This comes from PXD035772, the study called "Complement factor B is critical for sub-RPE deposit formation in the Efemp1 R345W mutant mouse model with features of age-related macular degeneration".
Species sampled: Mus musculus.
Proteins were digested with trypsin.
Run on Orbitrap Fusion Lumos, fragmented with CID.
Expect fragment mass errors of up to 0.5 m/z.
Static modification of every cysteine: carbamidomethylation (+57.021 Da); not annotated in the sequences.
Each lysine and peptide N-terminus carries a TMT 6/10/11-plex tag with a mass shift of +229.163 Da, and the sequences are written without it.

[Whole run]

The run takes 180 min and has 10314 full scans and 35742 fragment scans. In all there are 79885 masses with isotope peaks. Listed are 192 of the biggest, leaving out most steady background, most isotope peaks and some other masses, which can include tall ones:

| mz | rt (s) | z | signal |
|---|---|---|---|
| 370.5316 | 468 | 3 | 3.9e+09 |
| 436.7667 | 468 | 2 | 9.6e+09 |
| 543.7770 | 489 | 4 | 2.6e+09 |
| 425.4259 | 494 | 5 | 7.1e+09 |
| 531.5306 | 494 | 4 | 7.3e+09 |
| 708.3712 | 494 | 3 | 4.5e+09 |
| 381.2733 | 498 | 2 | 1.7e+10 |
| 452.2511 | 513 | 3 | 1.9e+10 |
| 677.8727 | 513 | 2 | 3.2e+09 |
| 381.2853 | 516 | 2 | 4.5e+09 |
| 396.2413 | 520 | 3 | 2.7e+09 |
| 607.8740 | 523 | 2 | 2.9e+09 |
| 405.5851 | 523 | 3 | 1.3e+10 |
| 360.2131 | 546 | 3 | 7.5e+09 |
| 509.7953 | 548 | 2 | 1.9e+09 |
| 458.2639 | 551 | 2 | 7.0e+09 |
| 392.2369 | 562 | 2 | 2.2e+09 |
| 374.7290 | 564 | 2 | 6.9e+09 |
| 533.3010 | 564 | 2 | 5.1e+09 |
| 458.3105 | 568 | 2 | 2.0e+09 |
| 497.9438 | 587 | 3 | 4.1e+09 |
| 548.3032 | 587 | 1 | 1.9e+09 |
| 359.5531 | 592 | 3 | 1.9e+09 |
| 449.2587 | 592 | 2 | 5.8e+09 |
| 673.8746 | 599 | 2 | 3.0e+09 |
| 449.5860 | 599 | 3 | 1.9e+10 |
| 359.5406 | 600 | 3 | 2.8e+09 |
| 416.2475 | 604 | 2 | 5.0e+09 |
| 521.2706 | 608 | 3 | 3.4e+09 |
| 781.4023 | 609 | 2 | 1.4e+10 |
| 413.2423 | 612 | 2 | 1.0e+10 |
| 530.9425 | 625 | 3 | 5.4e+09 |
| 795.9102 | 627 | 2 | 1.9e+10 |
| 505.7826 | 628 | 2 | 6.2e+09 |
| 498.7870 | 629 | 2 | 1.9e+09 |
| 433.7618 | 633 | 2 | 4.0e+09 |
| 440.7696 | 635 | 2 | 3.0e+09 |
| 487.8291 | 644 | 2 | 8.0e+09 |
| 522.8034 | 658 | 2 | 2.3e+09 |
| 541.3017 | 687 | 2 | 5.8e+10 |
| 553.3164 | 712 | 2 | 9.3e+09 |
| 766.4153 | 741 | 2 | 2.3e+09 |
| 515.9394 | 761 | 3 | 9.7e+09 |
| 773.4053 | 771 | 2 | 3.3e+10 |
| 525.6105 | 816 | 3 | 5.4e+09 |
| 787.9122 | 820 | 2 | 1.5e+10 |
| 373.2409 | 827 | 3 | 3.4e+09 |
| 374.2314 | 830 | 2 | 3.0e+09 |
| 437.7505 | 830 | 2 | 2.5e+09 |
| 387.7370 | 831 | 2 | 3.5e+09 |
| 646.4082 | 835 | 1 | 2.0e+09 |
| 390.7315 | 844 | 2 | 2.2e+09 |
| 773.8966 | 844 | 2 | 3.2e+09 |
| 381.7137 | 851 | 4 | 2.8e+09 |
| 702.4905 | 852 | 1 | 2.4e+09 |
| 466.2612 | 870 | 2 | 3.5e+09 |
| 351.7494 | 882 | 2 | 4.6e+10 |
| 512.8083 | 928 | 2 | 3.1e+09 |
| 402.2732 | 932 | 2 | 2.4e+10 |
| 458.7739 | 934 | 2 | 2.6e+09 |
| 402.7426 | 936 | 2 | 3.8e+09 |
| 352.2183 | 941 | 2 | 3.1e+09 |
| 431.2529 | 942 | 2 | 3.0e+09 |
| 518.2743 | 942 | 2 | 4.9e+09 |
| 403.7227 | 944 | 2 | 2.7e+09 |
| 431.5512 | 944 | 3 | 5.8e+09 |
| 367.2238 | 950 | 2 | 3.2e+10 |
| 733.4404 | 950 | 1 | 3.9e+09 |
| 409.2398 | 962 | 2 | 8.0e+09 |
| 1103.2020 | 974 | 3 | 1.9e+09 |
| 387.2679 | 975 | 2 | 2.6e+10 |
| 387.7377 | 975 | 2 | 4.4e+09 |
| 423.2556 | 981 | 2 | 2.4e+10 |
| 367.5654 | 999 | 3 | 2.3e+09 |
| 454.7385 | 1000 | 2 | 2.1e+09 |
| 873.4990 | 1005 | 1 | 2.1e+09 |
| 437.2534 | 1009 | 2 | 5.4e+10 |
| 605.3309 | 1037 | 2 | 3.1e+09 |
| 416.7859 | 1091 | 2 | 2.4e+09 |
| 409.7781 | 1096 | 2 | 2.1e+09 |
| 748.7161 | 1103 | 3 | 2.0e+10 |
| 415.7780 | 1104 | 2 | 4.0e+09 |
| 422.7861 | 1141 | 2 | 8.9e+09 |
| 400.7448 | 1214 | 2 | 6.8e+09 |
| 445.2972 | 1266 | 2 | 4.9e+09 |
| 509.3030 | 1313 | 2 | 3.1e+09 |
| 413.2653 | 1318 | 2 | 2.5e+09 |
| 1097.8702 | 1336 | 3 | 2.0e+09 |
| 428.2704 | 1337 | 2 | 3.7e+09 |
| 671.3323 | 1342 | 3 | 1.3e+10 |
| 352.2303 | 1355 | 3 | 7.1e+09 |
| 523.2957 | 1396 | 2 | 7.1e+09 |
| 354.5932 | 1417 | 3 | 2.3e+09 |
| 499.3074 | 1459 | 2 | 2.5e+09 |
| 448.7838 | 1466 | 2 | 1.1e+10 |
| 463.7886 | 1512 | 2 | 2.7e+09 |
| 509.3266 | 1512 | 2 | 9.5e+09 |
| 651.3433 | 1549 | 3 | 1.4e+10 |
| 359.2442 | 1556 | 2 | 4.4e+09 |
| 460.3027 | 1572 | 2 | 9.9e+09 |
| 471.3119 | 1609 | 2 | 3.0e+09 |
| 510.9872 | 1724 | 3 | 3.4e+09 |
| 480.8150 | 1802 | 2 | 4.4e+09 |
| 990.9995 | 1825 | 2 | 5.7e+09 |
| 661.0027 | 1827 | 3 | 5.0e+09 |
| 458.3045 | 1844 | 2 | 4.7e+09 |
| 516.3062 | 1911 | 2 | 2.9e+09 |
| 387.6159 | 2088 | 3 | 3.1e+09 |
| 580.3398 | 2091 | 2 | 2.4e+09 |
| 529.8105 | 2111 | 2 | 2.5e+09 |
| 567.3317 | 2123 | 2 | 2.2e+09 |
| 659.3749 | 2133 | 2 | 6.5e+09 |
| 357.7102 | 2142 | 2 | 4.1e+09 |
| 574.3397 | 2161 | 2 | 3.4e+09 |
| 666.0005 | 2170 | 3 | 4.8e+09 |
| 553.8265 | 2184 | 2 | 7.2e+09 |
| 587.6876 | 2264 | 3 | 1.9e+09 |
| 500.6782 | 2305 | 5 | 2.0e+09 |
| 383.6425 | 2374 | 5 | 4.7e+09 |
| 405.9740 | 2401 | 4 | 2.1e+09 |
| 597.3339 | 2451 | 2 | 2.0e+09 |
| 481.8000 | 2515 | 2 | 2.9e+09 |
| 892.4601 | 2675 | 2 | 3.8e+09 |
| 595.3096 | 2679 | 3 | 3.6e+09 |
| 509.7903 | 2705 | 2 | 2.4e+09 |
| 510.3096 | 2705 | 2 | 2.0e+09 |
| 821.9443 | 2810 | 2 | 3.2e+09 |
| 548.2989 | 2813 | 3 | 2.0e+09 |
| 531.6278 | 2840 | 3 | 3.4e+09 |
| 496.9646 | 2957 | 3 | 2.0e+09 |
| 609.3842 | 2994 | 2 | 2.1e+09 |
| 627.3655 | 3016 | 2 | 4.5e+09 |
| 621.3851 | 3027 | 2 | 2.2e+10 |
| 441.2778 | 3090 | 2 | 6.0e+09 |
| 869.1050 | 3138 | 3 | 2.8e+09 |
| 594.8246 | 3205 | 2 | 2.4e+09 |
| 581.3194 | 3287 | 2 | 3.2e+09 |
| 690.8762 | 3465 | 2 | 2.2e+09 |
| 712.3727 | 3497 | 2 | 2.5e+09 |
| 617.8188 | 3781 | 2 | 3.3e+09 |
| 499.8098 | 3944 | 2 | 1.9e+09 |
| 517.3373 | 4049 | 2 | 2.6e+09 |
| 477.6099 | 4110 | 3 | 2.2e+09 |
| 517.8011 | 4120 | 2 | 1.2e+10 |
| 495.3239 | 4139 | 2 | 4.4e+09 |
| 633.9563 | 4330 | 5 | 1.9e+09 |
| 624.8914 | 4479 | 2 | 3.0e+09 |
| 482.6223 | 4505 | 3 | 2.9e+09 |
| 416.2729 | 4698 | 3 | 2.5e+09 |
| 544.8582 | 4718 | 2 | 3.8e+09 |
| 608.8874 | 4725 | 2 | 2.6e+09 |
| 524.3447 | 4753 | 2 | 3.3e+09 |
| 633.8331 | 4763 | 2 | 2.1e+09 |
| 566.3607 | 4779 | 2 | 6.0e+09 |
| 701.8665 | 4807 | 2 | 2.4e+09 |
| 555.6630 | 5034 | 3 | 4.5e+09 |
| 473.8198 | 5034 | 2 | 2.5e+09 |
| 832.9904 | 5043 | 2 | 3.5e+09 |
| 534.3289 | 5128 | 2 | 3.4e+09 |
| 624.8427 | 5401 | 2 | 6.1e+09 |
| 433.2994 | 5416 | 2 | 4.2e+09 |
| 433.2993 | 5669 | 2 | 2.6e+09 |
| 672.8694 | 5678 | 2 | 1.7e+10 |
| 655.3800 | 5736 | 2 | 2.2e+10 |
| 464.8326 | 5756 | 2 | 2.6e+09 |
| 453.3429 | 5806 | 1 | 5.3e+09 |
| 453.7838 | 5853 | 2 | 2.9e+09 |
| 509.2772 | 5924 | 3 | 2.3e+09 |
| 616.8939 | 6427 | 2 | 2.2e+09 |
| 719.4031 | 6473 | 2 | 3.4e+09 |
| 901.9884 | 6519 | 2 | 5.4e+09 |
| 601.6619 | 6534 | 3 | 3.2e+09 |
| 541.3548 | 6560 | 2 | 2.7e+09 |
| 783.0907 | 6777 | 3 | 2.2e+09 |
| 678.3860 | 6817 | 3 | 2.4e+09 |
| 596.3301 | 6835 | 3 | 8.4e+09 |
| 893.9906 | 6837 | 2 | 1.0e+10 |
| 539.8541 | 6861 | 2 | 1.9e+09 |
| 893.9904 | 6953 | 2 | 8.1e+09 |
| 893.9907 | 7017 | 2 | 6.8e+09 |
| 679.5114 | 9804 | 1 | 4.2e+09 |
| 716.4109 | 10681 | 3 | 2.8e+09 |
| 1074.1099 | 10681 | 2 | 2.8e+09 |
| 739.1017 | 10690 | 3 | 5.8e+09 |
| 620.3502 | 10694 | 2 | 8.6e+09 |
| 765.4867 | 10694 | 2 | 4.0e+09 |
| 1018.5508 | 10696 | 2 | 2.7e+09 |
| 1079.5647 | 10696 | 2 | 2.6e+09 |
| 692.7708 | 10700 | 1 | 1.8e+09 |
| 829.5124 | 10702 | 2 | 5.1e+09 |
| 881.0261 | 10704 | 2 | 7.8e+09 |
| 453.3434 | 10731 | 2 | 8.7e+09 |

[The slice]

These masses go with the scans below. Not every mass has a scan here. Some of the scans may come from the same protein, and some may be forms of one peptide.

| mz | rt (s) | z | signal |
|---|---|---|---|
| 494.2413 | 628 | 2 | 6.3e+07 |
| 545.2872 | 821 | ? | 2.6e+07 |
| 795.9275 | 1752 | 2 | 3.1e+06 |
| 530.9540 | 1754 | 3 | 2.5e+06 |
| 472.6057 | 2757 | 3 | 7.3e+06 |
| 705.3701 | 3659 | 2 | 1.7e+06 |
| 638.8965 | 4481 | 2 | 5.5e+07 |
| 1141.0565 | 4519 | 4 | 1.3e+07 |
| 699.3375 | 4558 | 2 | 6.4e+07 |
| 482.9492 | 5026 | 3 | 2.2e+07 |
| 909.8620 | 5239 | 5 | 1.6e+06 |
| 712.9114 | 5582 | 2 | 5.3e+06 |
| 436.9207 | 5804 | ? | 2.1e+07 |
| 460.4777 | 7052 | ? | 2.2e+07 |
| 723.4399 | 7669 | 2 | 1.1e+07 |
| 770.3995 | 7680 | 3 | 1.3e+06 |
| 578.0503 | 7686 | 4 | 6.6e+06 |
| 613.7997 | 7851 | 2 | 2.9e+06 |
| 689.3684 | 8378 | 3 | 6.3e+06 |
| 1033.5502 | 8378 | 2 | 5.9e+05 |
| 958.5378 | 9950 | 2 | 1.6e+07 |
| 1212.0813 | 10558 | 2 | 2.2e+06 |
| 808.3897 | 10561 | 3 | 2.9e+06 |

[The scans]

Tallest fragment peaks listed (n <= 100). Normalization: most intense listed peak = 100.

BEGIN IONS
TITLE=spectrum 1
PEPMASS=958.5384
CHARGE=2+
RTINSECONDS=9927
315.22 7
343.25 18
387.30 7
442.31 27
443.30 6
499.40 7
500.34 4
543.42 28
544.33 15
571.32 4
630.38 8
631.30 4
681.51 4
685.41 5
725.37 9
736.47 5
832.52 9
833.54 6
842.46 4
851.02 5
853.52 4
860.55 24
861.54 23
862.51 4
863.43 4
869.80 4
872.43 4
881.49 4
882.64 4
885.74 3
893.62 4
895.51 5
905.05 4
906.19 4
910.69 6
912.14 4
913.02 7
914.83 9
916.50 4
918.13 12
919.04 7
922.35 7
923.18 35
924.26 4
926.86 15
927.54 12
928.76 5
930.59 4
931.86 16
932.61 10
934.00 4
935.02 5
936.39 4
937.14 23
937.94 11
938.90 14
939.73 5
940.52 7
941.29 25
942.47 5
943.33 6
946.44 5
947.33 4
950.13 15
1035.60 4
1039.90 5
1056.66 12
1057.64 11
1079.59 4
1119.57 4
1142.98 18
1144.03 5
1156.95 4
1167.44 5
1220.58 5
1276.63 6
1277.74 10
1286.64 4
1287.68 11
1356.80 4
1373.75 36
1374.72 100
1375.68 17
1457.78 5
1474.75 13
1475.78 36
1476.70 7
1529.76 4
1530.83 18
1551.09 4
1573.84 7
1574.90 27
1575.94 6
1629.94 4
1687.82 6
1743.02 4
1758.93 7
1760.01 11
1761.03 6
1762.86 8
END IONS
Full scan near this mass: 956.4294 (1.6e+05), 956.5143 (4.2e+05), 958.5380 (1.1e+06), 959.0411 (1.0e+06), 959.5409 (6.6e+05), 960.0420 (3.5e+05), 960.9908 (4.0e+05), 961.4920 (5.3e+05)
ID: LVTPGYVPTEQDVLR - very high, 99%
Protein: Guanine nucleotide-binding protein G(t) subunit alpha-1 (Gnat1, P20612)
Annotated peaks: 315.22 (a1), 343.25 (b1), 387.30 (y3), 442.31 (b2), 443.30 (b2 M+1), 543.42 (b3), 630.38 (y5), 832.52 (a6), 860.55 (b6 or y7), 940.52 (y8-17), 1056.66 (b8 or y9), 1276.63 (y11), 1286.64 (b10), 1356.80 (y12-17), 1373.75 (y12), 1457.78 (y13-17), 1474.75 (y13), 1529.76 (b12), 1573.84 (y14)

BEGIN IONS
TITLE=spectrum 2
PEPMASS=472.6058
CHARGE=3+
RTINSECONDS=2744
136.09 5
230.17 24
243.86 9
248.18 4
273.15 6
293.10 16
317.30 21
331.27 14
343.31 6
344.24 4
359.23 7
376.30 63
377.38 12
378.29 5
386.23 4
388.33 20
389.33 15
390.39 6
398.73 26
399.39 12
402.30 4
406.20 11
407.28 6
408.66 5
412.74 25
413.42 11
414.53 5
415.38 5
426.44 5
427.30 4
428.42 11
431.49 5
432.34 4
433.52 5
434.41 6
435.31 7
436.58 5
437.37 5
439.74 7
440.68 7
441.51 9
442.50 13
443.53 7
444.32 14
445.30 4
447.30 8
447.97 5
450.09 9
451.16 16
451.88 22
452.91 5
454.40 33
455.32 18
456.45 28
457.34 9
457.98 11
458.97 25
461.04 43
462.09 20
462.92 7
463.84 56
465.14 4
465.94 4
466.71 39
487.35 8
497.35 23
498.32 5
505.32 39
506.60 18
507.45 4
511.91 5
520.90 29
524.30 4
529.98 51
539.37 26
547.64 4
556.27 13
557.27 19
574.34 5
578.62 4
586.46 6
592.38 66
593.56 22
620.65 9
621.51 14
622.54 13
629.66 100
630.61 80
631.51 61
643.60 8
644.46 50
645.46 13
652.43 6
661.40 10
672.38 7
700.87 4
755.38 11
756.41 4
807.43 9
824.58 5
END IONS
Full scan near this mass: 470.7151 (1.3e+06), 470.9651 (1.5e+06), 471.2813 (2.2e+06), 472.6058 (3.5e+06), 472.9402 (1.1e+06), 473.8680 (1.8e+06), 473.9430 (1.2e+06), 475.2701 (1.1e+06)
ID: RGAFYSEK - very high, 99%
Protein: Acid sphingomyelinase-like phosphodiesterase 3b (Smpdl3b, P58242)
Annotated peaks: 136.09 (immonium Y), 331.27 (b4(2+)), 376.30 (y1), 377.38 (y1 M+1), 386.23 (b1), 412.74 (b5(2+)), 415.38 (a2), 451.88 (y5(2+)), 456.45 (b6(2+)), 466.71 (precursor-18(3+)), 487.35 (y6(2+) or y2-18), 497.35 (b3-17), 498.32 (b3-17 M+1), 505.32 (y2), 520.90 (b7(2+)), 574.34 (y3-18), 592.38 (y3), 593.56 (y3 M+1), 661.40 (b4), 755.38 (y4), 756.41 (y4 M+1), 824.58 (b5)

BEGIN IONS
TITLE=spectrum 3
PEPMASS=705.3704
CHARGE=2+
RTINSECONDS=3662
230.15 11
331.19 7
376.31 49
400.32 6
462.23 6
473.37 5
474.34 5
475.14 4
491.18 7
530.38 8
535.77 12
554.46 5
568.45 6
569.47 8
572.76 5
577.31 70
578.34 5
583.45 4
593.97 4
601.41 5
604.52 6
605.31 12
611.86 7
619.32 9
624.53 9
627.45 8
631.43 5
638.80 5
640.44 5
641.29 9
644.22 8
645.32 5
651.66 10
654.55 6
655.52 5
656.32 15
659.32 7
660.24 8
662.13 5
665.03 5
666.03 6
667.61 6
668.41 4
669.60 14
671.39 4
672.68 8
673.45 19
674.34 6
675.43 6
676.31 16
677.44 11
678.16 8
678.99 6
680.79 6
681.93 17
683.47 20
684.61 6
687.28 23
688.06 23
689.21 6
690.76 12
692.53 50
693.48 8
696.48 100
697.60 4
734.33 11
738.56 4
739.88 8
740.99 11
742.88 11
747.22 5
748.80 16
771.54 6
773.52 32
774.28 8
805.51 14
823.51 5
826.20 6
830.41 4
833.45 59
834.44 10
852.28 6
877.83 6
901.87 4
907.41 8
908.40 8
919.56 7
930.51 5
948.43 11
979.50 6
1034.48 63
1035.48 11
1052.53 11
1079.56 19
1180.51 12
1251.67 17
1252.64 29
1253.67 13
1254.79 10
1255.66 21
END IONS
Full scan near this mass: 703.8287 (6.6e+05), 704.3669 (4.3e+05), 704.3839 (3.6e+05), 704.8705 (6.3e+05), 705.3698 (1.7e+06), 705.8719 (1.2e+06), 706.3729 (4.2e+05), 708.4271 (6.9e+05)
ID: TMDVENDK - very high, 99%
Protein: Myosin-1 (Myh1, Q5SX40)
Annotated peaks: 331.19 (b1), 376.31 (y1), 462.23 (b2), 473.37 (y2-18), 474.34 (y2-17), 577.31 (b3), 578.34 (b3 M+1), 605.31 (y3), 676.31 (b4), 696.48 (precursor-18(2+)), 734.33 (y4), 805.51 (b5), 833.45 (y5), 834.44 (y5 M+1), 919.56 (b6), 930.51 (y6-18), 948.43 (y6), 1034.48 (b7), 1035.48 (b7 M+1), 1079.56 (y7)

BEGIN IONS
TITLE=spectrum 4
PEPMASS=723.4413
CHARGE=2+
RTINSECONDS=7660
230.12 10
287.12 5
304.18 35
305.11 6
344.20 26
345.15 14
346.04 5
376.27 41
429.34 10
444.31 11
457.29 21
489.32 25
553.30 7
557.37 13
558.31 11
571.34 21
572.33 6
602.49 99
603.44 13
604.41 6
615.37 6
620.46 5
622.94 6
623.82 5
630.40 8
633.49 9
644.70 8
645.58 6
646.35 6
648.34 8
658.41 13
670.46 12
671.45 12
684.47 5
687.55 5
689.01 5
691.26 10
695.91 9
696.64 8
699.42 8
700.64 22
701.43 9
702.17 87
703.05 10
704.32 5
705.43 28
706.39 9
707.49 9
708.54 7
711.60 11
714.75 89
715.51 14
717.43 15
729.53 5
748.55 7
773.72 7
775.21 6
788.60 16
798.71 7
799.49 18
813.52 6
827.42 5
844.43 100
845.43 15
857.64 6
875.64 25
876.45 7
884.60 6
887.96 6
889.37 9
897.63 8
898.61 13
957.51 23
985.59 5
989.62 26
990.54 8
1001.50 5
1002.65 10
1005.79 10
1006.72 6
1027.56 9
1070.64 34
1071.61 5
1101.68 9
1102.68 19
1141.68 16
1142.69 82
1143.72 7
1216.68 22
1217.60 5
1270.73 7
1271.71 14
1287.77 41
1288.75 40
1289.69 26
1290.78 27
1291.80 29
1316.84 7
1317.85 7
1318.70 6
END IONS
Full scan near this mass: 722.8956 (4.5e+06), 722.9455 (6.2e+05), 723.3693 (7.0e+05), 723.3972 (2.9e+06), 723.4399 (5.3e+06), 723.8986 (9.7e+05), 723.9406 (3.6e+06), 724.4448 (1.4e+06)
ID: NLNSADLLK - very high, 99%
Protein: Myosin-1 (Myh1, Q5SX40)
Annotated peaks: 344.20 (b1), 376.27 (y1), 429.34 (a2), 457.29 (b2), 489.32 (y2), 553.30 (b3-18), 571.34 (b3), 572.33 (b3 M+1), 602.49 (y3), 603.44 (y3 M+1), 630.40 (a4), 658.41 (b4), 699.42 (y4-18), 714.75 (precursor-18(2+)), 717.43 (y4), 729.53 (b5), 788.60 (y5), 827.42 (b6-17), 844.43 (b6), 845.43 (b6 M+1), 875.64 (y6), 876.45 (y6 M+1), 957.51 (b7), 989.62 (y7), 990.54 (y7 M+1), 1070.64 (b8), 1071.61 (b8 M+1), 1102.68 (y8)

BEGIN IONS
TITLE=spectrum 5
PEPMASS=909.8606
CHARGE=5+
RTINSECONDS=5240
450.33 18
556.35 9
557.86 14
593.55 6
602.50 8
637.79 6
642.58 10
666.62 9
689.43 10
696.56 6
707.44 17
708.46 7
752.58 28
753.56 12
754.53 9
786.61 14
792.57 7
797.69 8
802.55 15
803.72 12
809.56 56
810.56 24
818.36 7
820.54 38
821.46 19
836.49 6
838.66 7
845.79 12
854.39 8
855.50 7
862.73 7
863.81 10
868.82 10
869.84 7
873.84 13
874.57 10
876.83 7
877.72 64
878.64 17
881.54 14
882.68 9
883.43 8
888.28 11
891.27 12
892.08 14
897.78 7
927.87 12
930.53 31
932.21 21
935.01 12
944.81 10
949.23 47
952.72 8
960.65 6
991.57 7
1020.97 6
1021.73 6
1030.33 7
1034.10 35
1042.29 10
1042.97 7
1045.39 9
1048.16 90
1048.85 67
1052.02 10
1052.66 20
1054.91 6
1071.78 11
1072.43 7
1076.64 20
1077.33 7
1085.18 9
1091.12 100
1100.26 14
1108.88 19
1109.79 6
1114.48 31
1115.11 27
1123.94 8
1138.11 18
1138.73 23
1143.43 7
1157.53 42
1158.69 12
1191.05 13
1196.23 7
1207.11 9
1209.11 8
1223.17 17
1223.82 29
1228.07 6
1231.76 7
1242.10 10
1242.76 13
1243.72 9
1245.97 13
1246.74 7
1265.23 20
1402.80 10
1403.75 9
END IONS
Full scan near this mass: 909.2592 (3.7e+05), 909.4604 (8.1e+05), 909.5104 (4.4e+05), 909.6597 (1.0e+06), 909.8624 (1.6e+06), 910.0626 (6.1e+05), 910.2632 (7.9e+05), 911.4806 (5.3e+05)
ID: not identified

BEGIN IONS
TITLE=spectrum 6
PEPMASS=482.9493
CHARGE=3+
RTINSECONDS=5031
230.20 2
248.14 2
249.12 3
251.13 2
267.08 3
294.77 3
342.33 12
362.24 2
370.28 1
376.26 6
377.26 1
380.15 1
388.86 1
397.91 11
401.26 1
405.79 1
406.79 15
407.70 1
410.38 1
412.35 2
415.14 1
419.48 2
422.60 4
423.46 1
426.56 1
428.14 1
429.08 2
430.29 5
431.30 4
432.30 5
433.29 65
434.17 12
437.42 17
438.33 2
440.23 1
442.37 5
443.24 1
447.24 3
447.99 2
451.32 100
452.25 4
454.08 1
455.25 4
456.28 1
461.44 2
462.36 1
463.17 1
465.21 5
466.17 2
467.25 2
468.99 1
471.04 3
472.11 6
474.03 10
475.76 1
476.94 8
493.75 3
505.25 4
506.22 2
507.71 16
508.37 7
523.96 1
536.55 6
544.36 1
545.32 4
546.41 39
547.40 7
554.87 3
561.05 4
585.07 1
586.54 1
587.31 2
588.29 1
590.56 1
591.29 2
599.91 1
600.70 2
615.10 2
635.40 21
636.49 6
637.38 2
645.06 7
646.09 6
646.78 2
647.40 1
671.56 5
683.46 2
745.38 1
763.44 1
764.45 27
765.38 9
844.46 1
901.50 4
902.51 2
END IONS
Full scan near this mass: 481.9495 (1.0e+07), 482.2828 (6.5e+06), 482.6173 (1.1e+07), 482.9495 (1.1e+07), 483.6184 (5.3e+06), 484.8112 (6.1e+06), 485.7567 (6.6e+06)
ID: LYEQ(+0.98)HLGK - very high, 99%
Protein: Myosin-1 (Myh1, Q5SX40) (or a close relative)
Annotated peaks: 342.33 (y4(2+)), 376.26 (y1), 377.26 (y1 M+1), 406.79 (y5(2+)), 433.29 (y2), 434.17 (y2 M+1), 451.32 (b5(2+)), 507.71 (b6(2+)), 546.41 (y3), 547.40 (y3 M+1), 635.40 (b3), 636.49 (b3 M+1), 764.45 (b4), 765.38 (b4 M+1), 901.50 (b5), 902.51 (b5 M+1)

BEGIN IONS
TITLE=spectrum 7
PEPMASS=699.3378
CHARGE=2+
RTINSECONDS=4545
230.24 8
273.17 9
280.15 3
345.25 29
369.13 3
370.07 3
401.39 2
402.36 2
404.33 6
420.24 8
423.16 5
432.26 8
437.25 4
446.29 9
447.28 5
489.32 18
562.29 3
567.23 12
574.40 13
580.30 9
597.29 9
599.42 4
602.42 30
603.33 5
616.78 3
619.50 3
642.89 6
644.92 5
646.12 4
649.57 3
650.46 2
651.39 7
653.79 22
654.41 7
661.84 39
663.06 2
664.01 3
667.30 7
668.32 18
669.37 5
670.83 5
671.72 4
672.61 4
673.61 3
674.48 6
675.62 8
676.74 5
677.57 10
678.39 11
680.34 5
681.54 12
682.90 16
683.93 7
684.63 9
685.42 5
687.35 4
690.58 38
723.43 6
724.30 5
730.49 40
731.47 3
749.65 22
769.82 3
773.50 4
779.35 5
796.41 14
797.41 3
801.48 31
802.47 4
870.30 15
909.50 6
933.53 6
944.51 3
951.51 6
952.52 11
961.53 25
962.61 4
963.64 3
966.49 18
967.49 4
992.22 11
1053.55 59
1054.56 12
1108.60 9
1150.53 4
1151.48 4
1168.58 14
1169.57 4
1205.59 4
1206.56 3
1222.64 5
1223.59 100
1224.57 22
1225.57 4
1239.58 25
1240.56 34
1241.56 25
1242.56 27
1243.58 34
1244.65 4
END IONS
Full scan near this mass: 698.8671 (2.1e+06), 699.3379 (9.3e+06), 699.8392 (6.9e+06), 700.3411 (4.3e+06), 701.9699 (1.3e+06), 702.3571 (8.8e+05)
ID: DSGIQACFDR - very high, 99%
Protein: Guanine nucleotide-binding protein G(t) subunit alpha-1 (Gnat1, P20612)
Annotated peaks: 273.17 (y2-17), 345.25 (b1), 404.33 (a2), 420.24 (y3-17), 432.26 (b2), 437.25 (y3), 446.29 (y7-18(2+)), 489.32 (b3), 574.40 (a4), 580.30 (y4-17), 597.29 (y4), 602.42 (b4), 603.33 (b4 M+1), 651.39 (y5-17), 668.32 (y5), 669.37 (y5 M+1), 690.58 (precursor-18(2+)), 730.49 (b5), 731.47 (b5 M+1), 773.50 (a6), 779.35 (y6-17), 796.41 (y6), 797.41 (y6 M+1), 801.48 (b6), 802.47 (b6 M+1), 909.50 (y7), 933.53 (a7), 944.51 (b7-17), 961.53 (b7), 962.61 (b7 M+1), 966.49 (y8), 967.49 (y8 M+1), 1053.55 (y9), 1054.56 (y9 M+1), 1108.60 (b8), 1205.59 (b9-18), 1223.59 (b9), 1224.57 (b9 M+1)

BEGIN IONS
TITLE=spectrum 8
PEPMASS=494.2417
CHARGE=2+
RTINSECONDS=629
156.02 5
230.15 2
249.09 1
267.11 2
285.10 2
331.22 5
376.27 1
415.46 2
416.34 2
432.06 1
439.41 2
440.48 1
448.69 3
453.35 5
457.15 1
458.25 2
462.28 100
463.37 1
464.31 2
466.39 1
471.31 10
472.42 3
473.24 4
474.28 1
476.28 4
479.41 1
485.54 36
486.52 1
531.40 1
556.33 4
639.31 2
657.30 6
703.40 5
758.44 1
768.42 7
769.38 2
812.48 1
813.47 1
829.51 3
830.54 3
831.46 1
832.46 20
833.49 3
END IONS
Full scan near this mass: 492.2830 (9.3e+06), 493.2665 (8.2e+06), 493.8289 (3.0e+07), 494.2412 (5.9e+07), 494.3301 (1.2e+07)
ID: TPGAM(+15.99)EH - high, 95%
Protein: Myosin-1 (Myh1, Q5SX40) (or a close relative)
Annotated peaks: 156.02 (y1), 285.10 (y2), 331.22 (b1), 485.54 (precursor-18(2+)), 556.33 (b4), 657.30 (y6), 703.40 (b5), 832.46 (b6), 833.49 (b6 M+1)

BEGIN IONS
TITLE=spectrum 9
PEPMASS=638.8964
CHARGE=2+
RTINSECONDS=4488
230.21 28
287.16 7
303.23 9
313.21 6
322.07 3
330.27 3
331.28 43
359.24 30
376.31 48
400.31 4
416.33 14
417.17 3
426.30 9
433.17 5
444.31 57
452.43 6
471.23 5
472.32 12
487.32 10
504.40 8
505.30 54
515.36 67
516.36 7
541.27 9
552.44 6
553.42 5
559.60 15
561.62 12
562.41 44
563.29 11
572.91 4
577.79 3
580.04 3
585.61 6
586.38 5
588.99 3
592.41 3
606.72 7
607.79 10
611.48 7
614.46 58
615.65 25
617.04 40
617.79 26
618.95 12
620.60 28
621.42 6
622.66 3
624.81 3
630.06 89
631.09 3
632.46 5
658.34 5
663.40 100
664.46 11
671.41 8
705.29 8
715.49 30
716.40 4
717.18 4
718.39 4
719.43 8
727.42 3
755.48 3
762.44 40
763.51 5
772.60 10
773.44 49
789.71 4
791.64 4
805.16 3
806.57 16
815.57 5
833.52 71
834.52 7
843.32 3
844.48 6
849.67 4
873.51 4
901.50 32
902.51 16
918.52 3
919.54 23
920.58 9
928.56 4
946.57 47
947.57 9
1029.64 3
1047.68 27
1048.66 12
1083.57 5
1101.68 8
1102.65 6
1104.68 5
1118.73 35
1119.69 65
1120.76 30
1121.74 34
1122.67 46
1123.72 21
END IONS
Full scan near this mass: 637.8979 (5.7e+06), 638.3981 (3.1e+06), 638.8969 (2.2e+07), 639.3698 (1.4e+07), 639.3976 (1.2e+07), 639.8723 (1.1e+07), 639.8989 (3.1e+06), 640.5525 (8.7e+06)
ID: TIAVTGEK - very high, 99%
Protein: Myosin-1 (Myh1, Q5SX40)
Annotated peaks: 303.23 (a1), 331.28 (b1), 359.24 (y1-17), 376.31 (y1), 416.33 (a2), 426.30 (b2-18), 444.31 (b2), 487.32 (a3 or y2-18), 505.30 (y2), 515.36 (b3), 516.36 (b3 M+1), 562.41 (y3), 563.29 (y3 M+1), 614.46 (b4), 615.65 (b4 M+1), 630.06 (precursor-18(2+)), 663.40 (y4), 664.46 (y4 M+1), 715.49 (b5), 716.40 (b5 M+1), 762.44 (y5), 763.51 (y5 M+1), 772.60 (b6), 815.57 (y6-18), 833.52 (y6), 834.52 (y6 M+1), 873.51 (a7), 901.50 (b7), 902.51 (b7 M+1), 928.56 (y7-18), 946.57 (y7), 947.57 (y7 M+1)

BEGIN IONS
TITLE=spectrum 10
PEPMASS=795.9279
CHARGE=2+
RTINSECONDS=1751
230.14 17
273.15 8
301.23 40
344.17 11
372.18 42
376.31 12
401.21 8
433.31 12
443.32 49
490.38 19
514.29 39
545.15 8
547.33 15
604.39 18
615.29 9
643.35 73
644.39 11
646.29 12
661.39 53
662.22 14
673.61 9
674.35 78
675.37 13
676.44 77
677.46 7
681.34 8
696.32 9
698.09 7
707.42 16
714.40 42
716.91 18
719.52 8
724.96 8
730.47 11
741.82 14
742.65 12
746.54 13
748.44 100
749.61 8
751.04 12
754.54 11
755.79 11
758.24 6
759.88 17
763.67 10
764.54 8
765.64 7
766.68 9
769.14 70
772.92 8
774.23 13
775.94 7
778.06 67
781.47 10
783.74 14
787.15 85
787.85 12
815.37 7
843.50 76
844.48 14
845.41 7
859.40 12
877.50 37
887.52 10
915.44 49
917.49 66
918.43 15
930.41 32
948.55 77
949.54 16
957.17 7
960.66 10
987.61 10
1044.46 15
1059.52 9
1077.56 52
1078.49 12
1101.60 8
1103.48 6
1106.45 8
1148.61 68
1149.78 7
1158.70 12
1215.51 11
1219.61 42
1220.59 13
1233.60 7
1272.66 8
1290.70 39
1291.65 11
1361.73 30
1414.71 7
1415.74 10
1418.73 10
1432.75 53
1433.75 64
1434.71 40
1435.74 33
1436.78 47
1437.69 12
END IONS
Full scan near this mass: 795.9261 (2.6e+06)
ID: AAAAEAESGGGGGK - very high, 99%
Protein: Myosin-1 (Myh1, Q5SX40)
Annotated peaks: 273.15 (a1), 301.23 (b1), 372.18 (b2), 376.31 (y1), 433.31 (y2), 443.32 (b3), 490.38 (y3), 514.29 (b4), 547.33 (y4), 604.39 (y5), 615.29 (a5), 643.35 (b5), 661.39 (y6), 662.22 (y6 M+1), 696.32 (b6-18), 714.40 (b6), 730.47 (y7-18), 748.44 (y7), 749.61 (y7 M+1), 787.15 (precursor-18(2+)), 815.37 (a7), 843.50 (b7), 844.48 (b7 M+1), 877.50 (y8), 930.41 (b8), 948.55 (y9), 949.54 (y9 M+1), 987.61 (b9), 1044.46 (b10), 1059.52 (y10-18), 1077.56 (y10), 1078.49 (y10 M+1), 1101.60 (b11), 1148.61 (y11), 1149.78 (y11 M+1), 1158.70 (b12), 1215.51 (b13), 1219.61 (y12), 1220.59 (y12 M+1), 1272.66 (y13-18), 1290.70 (y13), 1291.65 (y13 M+1)

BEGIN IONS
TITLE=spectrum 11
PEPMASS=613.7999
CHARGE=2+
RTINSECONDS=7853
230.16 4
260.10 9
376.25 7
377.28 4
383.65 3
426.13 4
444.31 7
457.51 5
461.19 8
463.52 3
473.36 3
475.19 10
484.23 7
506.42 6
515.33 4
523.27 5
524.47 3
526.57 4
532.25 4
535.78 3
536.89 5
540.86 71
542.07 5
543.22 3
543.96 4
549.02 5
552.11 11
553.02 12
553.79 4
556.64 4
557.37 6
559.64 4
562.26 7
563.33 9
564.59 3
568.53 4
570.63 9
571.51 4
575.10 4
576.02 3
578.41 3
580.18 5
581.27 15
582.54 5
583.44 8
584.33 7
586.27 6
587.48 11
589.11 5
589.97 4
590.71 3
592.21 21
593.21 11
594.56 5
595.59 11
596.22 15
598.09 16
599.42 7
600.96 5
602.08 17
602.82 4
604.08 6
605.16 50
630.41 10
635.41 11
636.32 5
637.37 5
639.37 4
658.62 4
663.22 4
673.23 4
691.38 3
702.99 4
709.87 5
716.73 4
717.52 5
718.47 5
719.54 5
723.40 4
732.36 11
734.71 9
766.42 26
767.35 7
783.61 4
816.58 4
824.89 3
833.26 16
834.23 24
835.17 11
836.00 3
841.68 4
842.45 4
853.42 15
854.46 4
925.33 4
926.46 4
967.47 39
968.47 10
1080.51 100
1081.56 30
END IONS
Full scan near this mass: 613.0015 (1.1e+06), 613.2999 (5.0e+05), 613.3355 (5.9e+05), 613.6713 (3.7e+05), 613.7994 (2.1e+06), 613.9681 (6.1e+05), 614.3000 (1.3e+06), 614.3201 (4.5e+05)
ID: EFEMSNLQ - very high, 98%
Protein: Myosin-1 (Myh1, Q5SX40) (or a close relative)
Annotated peaks: 260.10 (y2), 461.19 (y4), 506.42 (b2), 592.21 (y5), 605.16 (precursor-18(2+)), 635.41 (b3), 636.32 (b3 M+1), 766.42 (b4), 767.35 (b4 M+1), 853.42 (b5), 854.46 (b5 M+1), 967.47 (b6), 968.47 (b6 M+1), 1080.51 (b7), 1081.56 (b7 M+1)

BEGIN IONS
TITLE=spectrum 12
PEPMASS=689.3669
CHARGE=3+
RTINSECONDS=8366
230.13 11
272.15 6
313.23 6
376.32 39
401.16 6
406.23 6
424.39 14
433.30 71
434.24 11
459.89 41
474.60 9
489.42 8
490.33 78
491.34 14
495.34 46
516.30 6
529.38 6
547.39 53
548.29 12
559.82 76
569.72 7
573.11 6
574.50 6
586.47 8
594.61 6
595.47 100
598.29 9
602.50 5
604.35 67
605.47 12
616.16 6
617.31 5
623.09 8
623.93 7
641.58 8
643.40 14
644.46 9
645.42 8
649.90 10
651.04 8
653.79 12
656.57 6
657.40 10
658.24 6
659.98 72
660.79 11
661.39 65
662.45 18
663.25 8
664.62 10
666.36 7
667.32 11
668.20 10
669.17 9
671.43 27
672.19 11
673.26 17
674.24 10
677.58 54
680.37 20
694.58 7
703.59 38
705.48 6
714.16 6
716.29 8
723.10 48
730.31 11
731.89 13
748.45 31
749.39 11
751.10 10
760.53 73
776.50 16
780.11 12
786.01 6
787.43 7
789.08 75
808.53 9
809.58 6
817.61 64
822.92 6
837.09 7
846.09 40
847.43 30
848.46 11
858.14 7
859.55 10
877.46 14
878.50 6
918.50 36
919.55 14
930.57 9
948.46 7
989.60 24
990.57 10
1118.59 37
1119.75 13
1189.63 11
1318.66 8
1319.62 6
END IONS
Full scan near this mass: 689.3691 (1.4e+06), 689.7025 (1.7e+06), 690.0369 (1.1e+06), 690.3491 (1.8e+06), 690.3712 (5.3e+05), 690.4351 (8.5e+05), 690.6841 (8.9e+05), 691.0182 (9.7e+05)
Against scan 10, this peptide measures about 475.24 Da heavier. Shared peaks include that scan's y1, y2, y4, y5, y6, y7, y8 and y9. Moved by the same mass: that scan's b1 to 776.50 (b6 here), b2 to 847.43 (b7 here), b3 to 918.50 (b8 here), b4 to 989.60 (b9 here), b5 to 1118.59 (b10 here).
ID: LFSGAAAAAEAESGGGGGK - very high, 99%
Protein: Myosin-1 (Myh1, Q5SX40)
Annotated peaks: 376.32 (y1), 424.39 (b7(2+)), 433.30 (y2), 434.24 (y2 M+1), 490.33 (y3 or b2), 495.34 (b9(2+)), 529.38 (y4-18), 547.39 (y4), 548.29 (y4 M+1), 559.82 (b10(2+)), 595.47 (b11(2+)), 604.35 (y5), 605.47 (y5 M+1), 643.40 (y6-18), 659.98 (b12(2+)), 661.39 (y6), 662.45 (y6 M+1), 703.59 (b13(2+)), 705.48 (b5), 723.10 (b14-18(2+)), 731.89 (b14(2+)), 748.45 (y7), 749.39 (y7 M+1), 760.53 (b15(2+)), 776.50 (b6), 780.11 (b16-18(2+) or y17-18(2+)), 789.08 (y17(2+) or b16(2+)), 808.53 (b17-18(2+)), 817.61 (b17(2+)), 837.09 (b18-18(2+)), 846.09 (b18(2+)), 847.43 (b7), 848.46 (b7 M+1), 859.55 (y8-18), 877.46 (y8), 878.50 (y8 M+1), 918.50 (b8), 919.55 (b8 M+1), 948.46 (y9), 989.60 (b9), 990.57 (b9 M+1), 1118.59 (b10), 1119.75 (b10 M+1), 1189.63 (b11), 1318.66 (b12), 1319.62 (b12 M+1)

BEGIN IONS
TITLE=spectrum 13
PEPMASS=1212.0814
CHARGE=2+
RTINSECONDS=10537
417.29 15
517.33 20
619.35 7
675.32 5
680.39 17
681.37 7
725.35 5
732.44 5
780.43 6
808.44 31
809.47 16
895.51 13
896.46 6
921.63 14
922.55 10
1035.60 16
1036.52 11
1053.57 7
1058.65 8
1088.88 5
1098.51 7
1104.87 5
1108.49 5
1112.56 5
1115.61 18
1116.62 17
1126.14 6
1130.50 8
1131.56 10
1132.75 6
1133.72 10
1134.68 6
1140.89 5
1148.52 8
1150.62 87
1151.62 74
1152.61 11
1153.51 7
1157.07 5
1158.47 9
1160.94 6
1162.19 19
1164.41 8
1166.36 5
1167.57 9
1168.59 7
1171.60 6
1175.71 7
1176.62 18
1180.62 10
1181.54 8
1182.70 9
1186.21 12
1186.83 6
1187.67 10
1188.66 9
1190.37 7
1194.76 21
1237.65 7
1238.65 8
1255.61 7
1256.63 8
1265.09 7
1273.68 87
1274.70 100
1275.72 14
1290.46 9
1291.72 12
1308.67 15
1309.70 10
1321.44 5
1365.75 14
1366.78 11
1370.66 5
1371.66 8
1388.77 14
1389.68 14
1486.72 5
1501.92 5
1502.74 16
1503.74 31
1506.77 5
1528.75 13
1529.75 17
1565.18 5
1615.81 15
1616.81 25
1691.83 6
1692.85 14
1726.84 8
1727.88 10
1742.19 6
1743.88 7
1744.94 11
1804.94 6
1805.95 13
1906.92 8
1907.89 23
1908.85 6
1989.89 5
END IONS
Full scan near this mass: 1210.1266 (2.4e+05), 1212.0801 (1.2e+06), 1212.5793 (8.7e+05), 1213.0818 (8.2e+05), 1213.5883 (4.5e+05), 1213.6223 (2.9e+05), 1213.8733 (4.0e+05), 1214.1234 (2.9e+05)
ID: ASEYQLNDSAGYYLSDLER - very high, 99%
Protein: Guanine nucleotide-binding protein G(t) subunit alpha-1 (Gnat1, P20612)
Annotated peaks: 417.29 (y3), 517.33 (b3), 619.35 (y5), 680.39 (b4), 681.37 (b4 M+1), 732.44 (y6), 780.43 (a5), 808.44 (b5), 809.47 (b5 M+1), 895.51 (y7), 896.46 (y7 M+1), 921.63 (b6), 922.55 (b6 M+1), 1035.60 (b7), 1036.52 (b7 M+1), 1058.65 (y8), 1098.51 (y9-17), 1115.61 (y9), 1133.72 (b8-17), 1134.68 (b8-17 M+1), 1150.62 (b8), 1151.62 (b8 M+1), 1237.65 (b9), 1255.61 (y11-18), 1256.63 (y11-17), 1273.68 (y11), 1291.72 (b10-17), 1308.67 (b10), 1309.70 (b10 M+1), 1365.75 (b11), 1366.78 (b11 M+1), 1370.66 (y12-18), 1371.66 (y12-17), 1388.77 (y12), 1389.68 (y12 M+1), 1502.74 (y13), 1528.75 (b12), 1615.81 (y14), 1691.83 (b13), 1726.84 (y15-17), 1727.88 (y15-17 M+1), 1743.88 (y15), 1804.94 (b14), 1906.92 (y16), 1989.89 (b16-17)

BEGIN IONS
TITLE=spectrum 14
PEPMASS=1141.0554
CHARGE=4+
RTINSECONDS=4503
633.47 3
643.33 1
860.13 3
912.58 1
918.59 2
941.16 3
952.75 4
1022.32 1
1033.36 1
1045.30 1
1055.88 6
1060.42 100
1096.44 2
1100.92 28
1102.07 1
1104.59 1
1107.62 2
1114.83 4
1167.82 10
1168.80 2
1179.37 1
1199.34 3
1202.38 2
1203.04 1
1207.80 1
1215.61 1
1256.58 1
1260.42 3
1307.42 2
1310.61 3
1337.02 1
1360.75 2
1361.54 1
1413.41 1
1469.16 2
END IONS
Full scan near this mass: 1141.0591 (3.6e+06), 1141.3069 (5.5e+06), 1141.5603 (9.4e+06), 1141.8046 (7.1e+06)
ID: unidentified

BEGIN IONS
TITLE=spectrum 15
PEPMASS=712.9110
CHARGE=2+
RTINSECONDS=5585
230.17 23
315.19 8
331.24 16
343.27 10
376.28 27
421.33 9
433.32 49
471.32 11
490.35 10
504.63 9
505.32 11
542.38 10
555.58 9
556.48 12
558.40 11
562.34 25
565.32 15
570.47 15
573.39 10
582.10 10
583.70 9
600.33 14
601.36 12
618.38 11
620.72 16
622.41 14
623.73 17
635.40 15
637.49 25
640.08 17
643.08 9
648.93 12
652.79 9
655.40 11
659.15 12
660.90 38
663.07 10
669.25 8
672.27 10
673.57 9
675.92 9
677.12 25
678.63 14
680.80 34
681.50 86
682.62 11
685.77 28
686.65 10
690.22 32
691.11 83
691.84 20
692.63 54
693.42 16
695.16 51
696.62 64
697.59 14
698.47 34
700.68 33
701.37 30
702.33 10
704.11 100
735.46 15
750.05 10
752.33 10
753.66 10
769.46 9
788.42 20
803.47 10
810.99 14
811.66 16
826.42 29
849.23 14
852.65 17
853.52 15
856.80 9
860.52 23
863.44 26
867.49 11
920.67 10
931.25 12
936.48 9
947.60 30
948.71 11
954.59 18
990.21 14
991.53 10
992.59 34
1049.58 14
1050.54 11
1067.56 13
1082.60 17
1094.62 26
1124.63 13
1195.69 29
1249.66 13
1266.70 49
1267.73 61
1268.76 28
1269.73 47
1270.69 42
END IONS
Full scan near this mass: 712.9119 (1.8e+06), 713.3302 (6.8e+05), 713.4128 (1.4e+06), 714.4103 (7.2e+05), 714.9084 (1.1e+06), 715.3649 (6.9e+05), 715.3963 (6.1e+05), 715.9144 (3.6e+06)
ID: TFSGLQEGK - very high, 99%
Protein: Vacuolar protein sorting 13D (Vps13d, B1ART2)
Annotated peaks: 331.24 (b1), 376.28 (y1), 433.32 (y2), 562.34 (y3), 565.32 (b3), 622.41 (b4), 690.22 (y4), 704.11 (precursor-18(2+)), 735.46 (b5), 803.47 (y5), 860.52 (y6), 863.44 (b6), 947.60 (y7), 948.71 (y7 M+1), 992.59 (b7), 1049.58 (b8), 1050.54 (b8 M+1), 1094.62 (y8)

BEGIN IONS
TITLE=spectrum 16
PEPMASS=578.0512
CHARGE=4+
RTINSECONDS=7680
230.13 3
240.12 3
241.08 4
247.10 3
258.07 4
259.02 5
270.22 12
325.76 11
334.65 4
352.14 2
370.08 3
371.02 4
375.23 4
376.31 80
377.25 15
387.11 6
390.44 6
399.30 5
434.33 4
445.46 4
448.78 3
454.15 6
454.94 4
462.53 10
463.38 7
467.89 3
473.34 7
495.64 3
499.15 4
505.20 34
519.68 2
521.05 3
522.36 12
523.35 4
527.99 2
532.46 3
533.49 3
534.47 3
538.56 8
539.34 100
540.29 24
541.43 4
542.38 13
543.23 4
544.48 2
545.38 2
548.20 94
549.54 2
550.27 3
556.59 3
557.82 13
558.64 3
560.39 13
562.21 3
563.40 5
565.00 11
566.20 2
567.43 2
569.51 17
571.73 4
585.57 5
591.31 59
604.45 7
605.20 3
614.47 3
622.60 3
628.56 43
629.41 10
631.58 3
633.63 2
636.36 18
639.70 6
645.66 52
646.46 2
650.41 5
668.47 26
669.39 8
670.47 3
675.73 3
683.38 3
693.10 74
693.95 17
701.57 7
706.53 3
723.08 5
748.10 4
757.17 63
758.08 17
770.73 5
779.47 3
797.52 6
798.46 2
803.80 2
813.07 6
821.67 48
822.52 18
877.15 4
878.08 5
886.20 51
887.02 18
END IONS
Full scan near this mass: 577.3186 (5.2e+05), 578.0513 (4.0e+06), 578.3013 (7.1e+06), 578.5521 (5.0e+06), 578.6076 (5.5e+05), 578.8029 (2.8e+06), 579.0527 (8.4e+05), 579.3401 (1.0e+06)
ID: FNHHMFVLEQEEYK - very high, 99%
Protein: Myosin-1 (Myh1, Q5SX40) (or a close relative)
Annotated peaks: 270.22 (y2(2+)), 376.31 (y1), 462.53 (b9(3+)), 473.34 (b2-18), 505.20 (b10(3+)), 522.36 (y2-17 or b6(2+)), 539.34 (y2), 540.29 (y2 M+1), 548.20 (b11(3+)), 591.31 (b12(3+)), 628.56 (b8(2+)), 650.41 (y3-18), 668.47 (y3), 669.39 (y3 M+1), 693.10 (b9(2+)), 757.17 (b10(2+)), 779.47 (y4-18), 797.52 (y4), 798.46 (y4 M+1), 821.67 (b11(2+)), 886.20 (b12(2+))

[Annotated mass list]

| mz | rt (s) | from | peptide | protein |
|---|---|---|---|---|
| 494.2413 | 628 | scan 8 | TPGAM(+15.99)EH | Myh1 (or a close relative) |
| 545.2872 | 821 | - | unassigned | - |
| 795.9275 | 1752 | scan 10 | AAAAEAESGGGGGK | Myh1 |
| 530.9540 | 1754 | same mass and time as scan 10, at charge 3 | AAAAEAESGGGGGK | Myh1 |
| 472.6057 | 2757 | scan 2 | RGAFYSEK | Smpdl3b |
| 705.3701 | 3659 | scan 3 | TMDVENDK | Myh1 |
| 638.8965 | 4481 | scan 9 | TIAVTGEK | Myh1 |
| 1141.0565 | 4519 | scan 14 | unassigned | - |
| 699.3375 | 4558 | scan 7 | DSGIQACFDR | Gnat1 |
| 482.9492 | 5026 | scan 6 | LYEQ(+0.98)HLGK | Myh1 (or a close relative) |
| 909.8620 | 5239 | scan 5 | unassigned | - |
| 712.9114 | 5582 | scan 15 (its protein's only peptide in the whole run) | TFSGLQEGK | Vps13d (rests on one peptide) |
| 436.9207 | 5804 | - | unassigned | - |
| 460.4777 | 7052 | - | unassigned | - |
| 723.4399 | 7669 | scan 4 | NLNSADLLK | Myh1 |
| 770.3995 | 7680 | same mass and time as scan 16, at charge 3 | FNHHMFVLEQEEYK | Myh1 (or a close relative) |
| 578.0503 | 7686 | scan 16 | FNHHMFVLEQEEYK | Myh1 (or a close relative) |
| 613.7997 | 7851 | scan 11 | EFEMSNLQ | Myh1 (or a close relative) |
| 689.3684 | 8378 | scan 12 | LFSGAAAAAEAESGGGGGK | Myh1 |
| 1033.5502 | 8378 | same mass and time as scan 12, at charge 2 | LFSGAAAAAEAESGGGGGK | Myh1 |
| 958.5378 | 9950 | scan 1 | LVTPGYVPTEQDVLR | Gnat1 |
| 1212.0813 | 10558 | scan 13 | ASEYQLNDSAGYYLSDLER | Gnat1 |
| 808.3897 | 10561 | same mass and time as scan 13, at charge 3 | ASEYQLNDSAGYYLSDLER | Gnat1 |

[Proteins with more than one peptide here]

- Scans 1, 7 and 13: 3 peptides of Guanine nucleotide-binding protein G(t) subunit alpha-1 (Gnat1, P20612). These scans cover residues 129-172 of its 350 residues.
- Scans 3, 4, 6, 8, 9, 10, 11, 12 and 16: 9 peptides of Myosin-1 (Myh1, Q5SX40). These scans cover residues 198-205, 392-400, 492-505, 555-562, 623-641, 687-693, 1073-1080 and 1091-1098 of its 1942 residues. 4 of the peptides could also come from a close relative.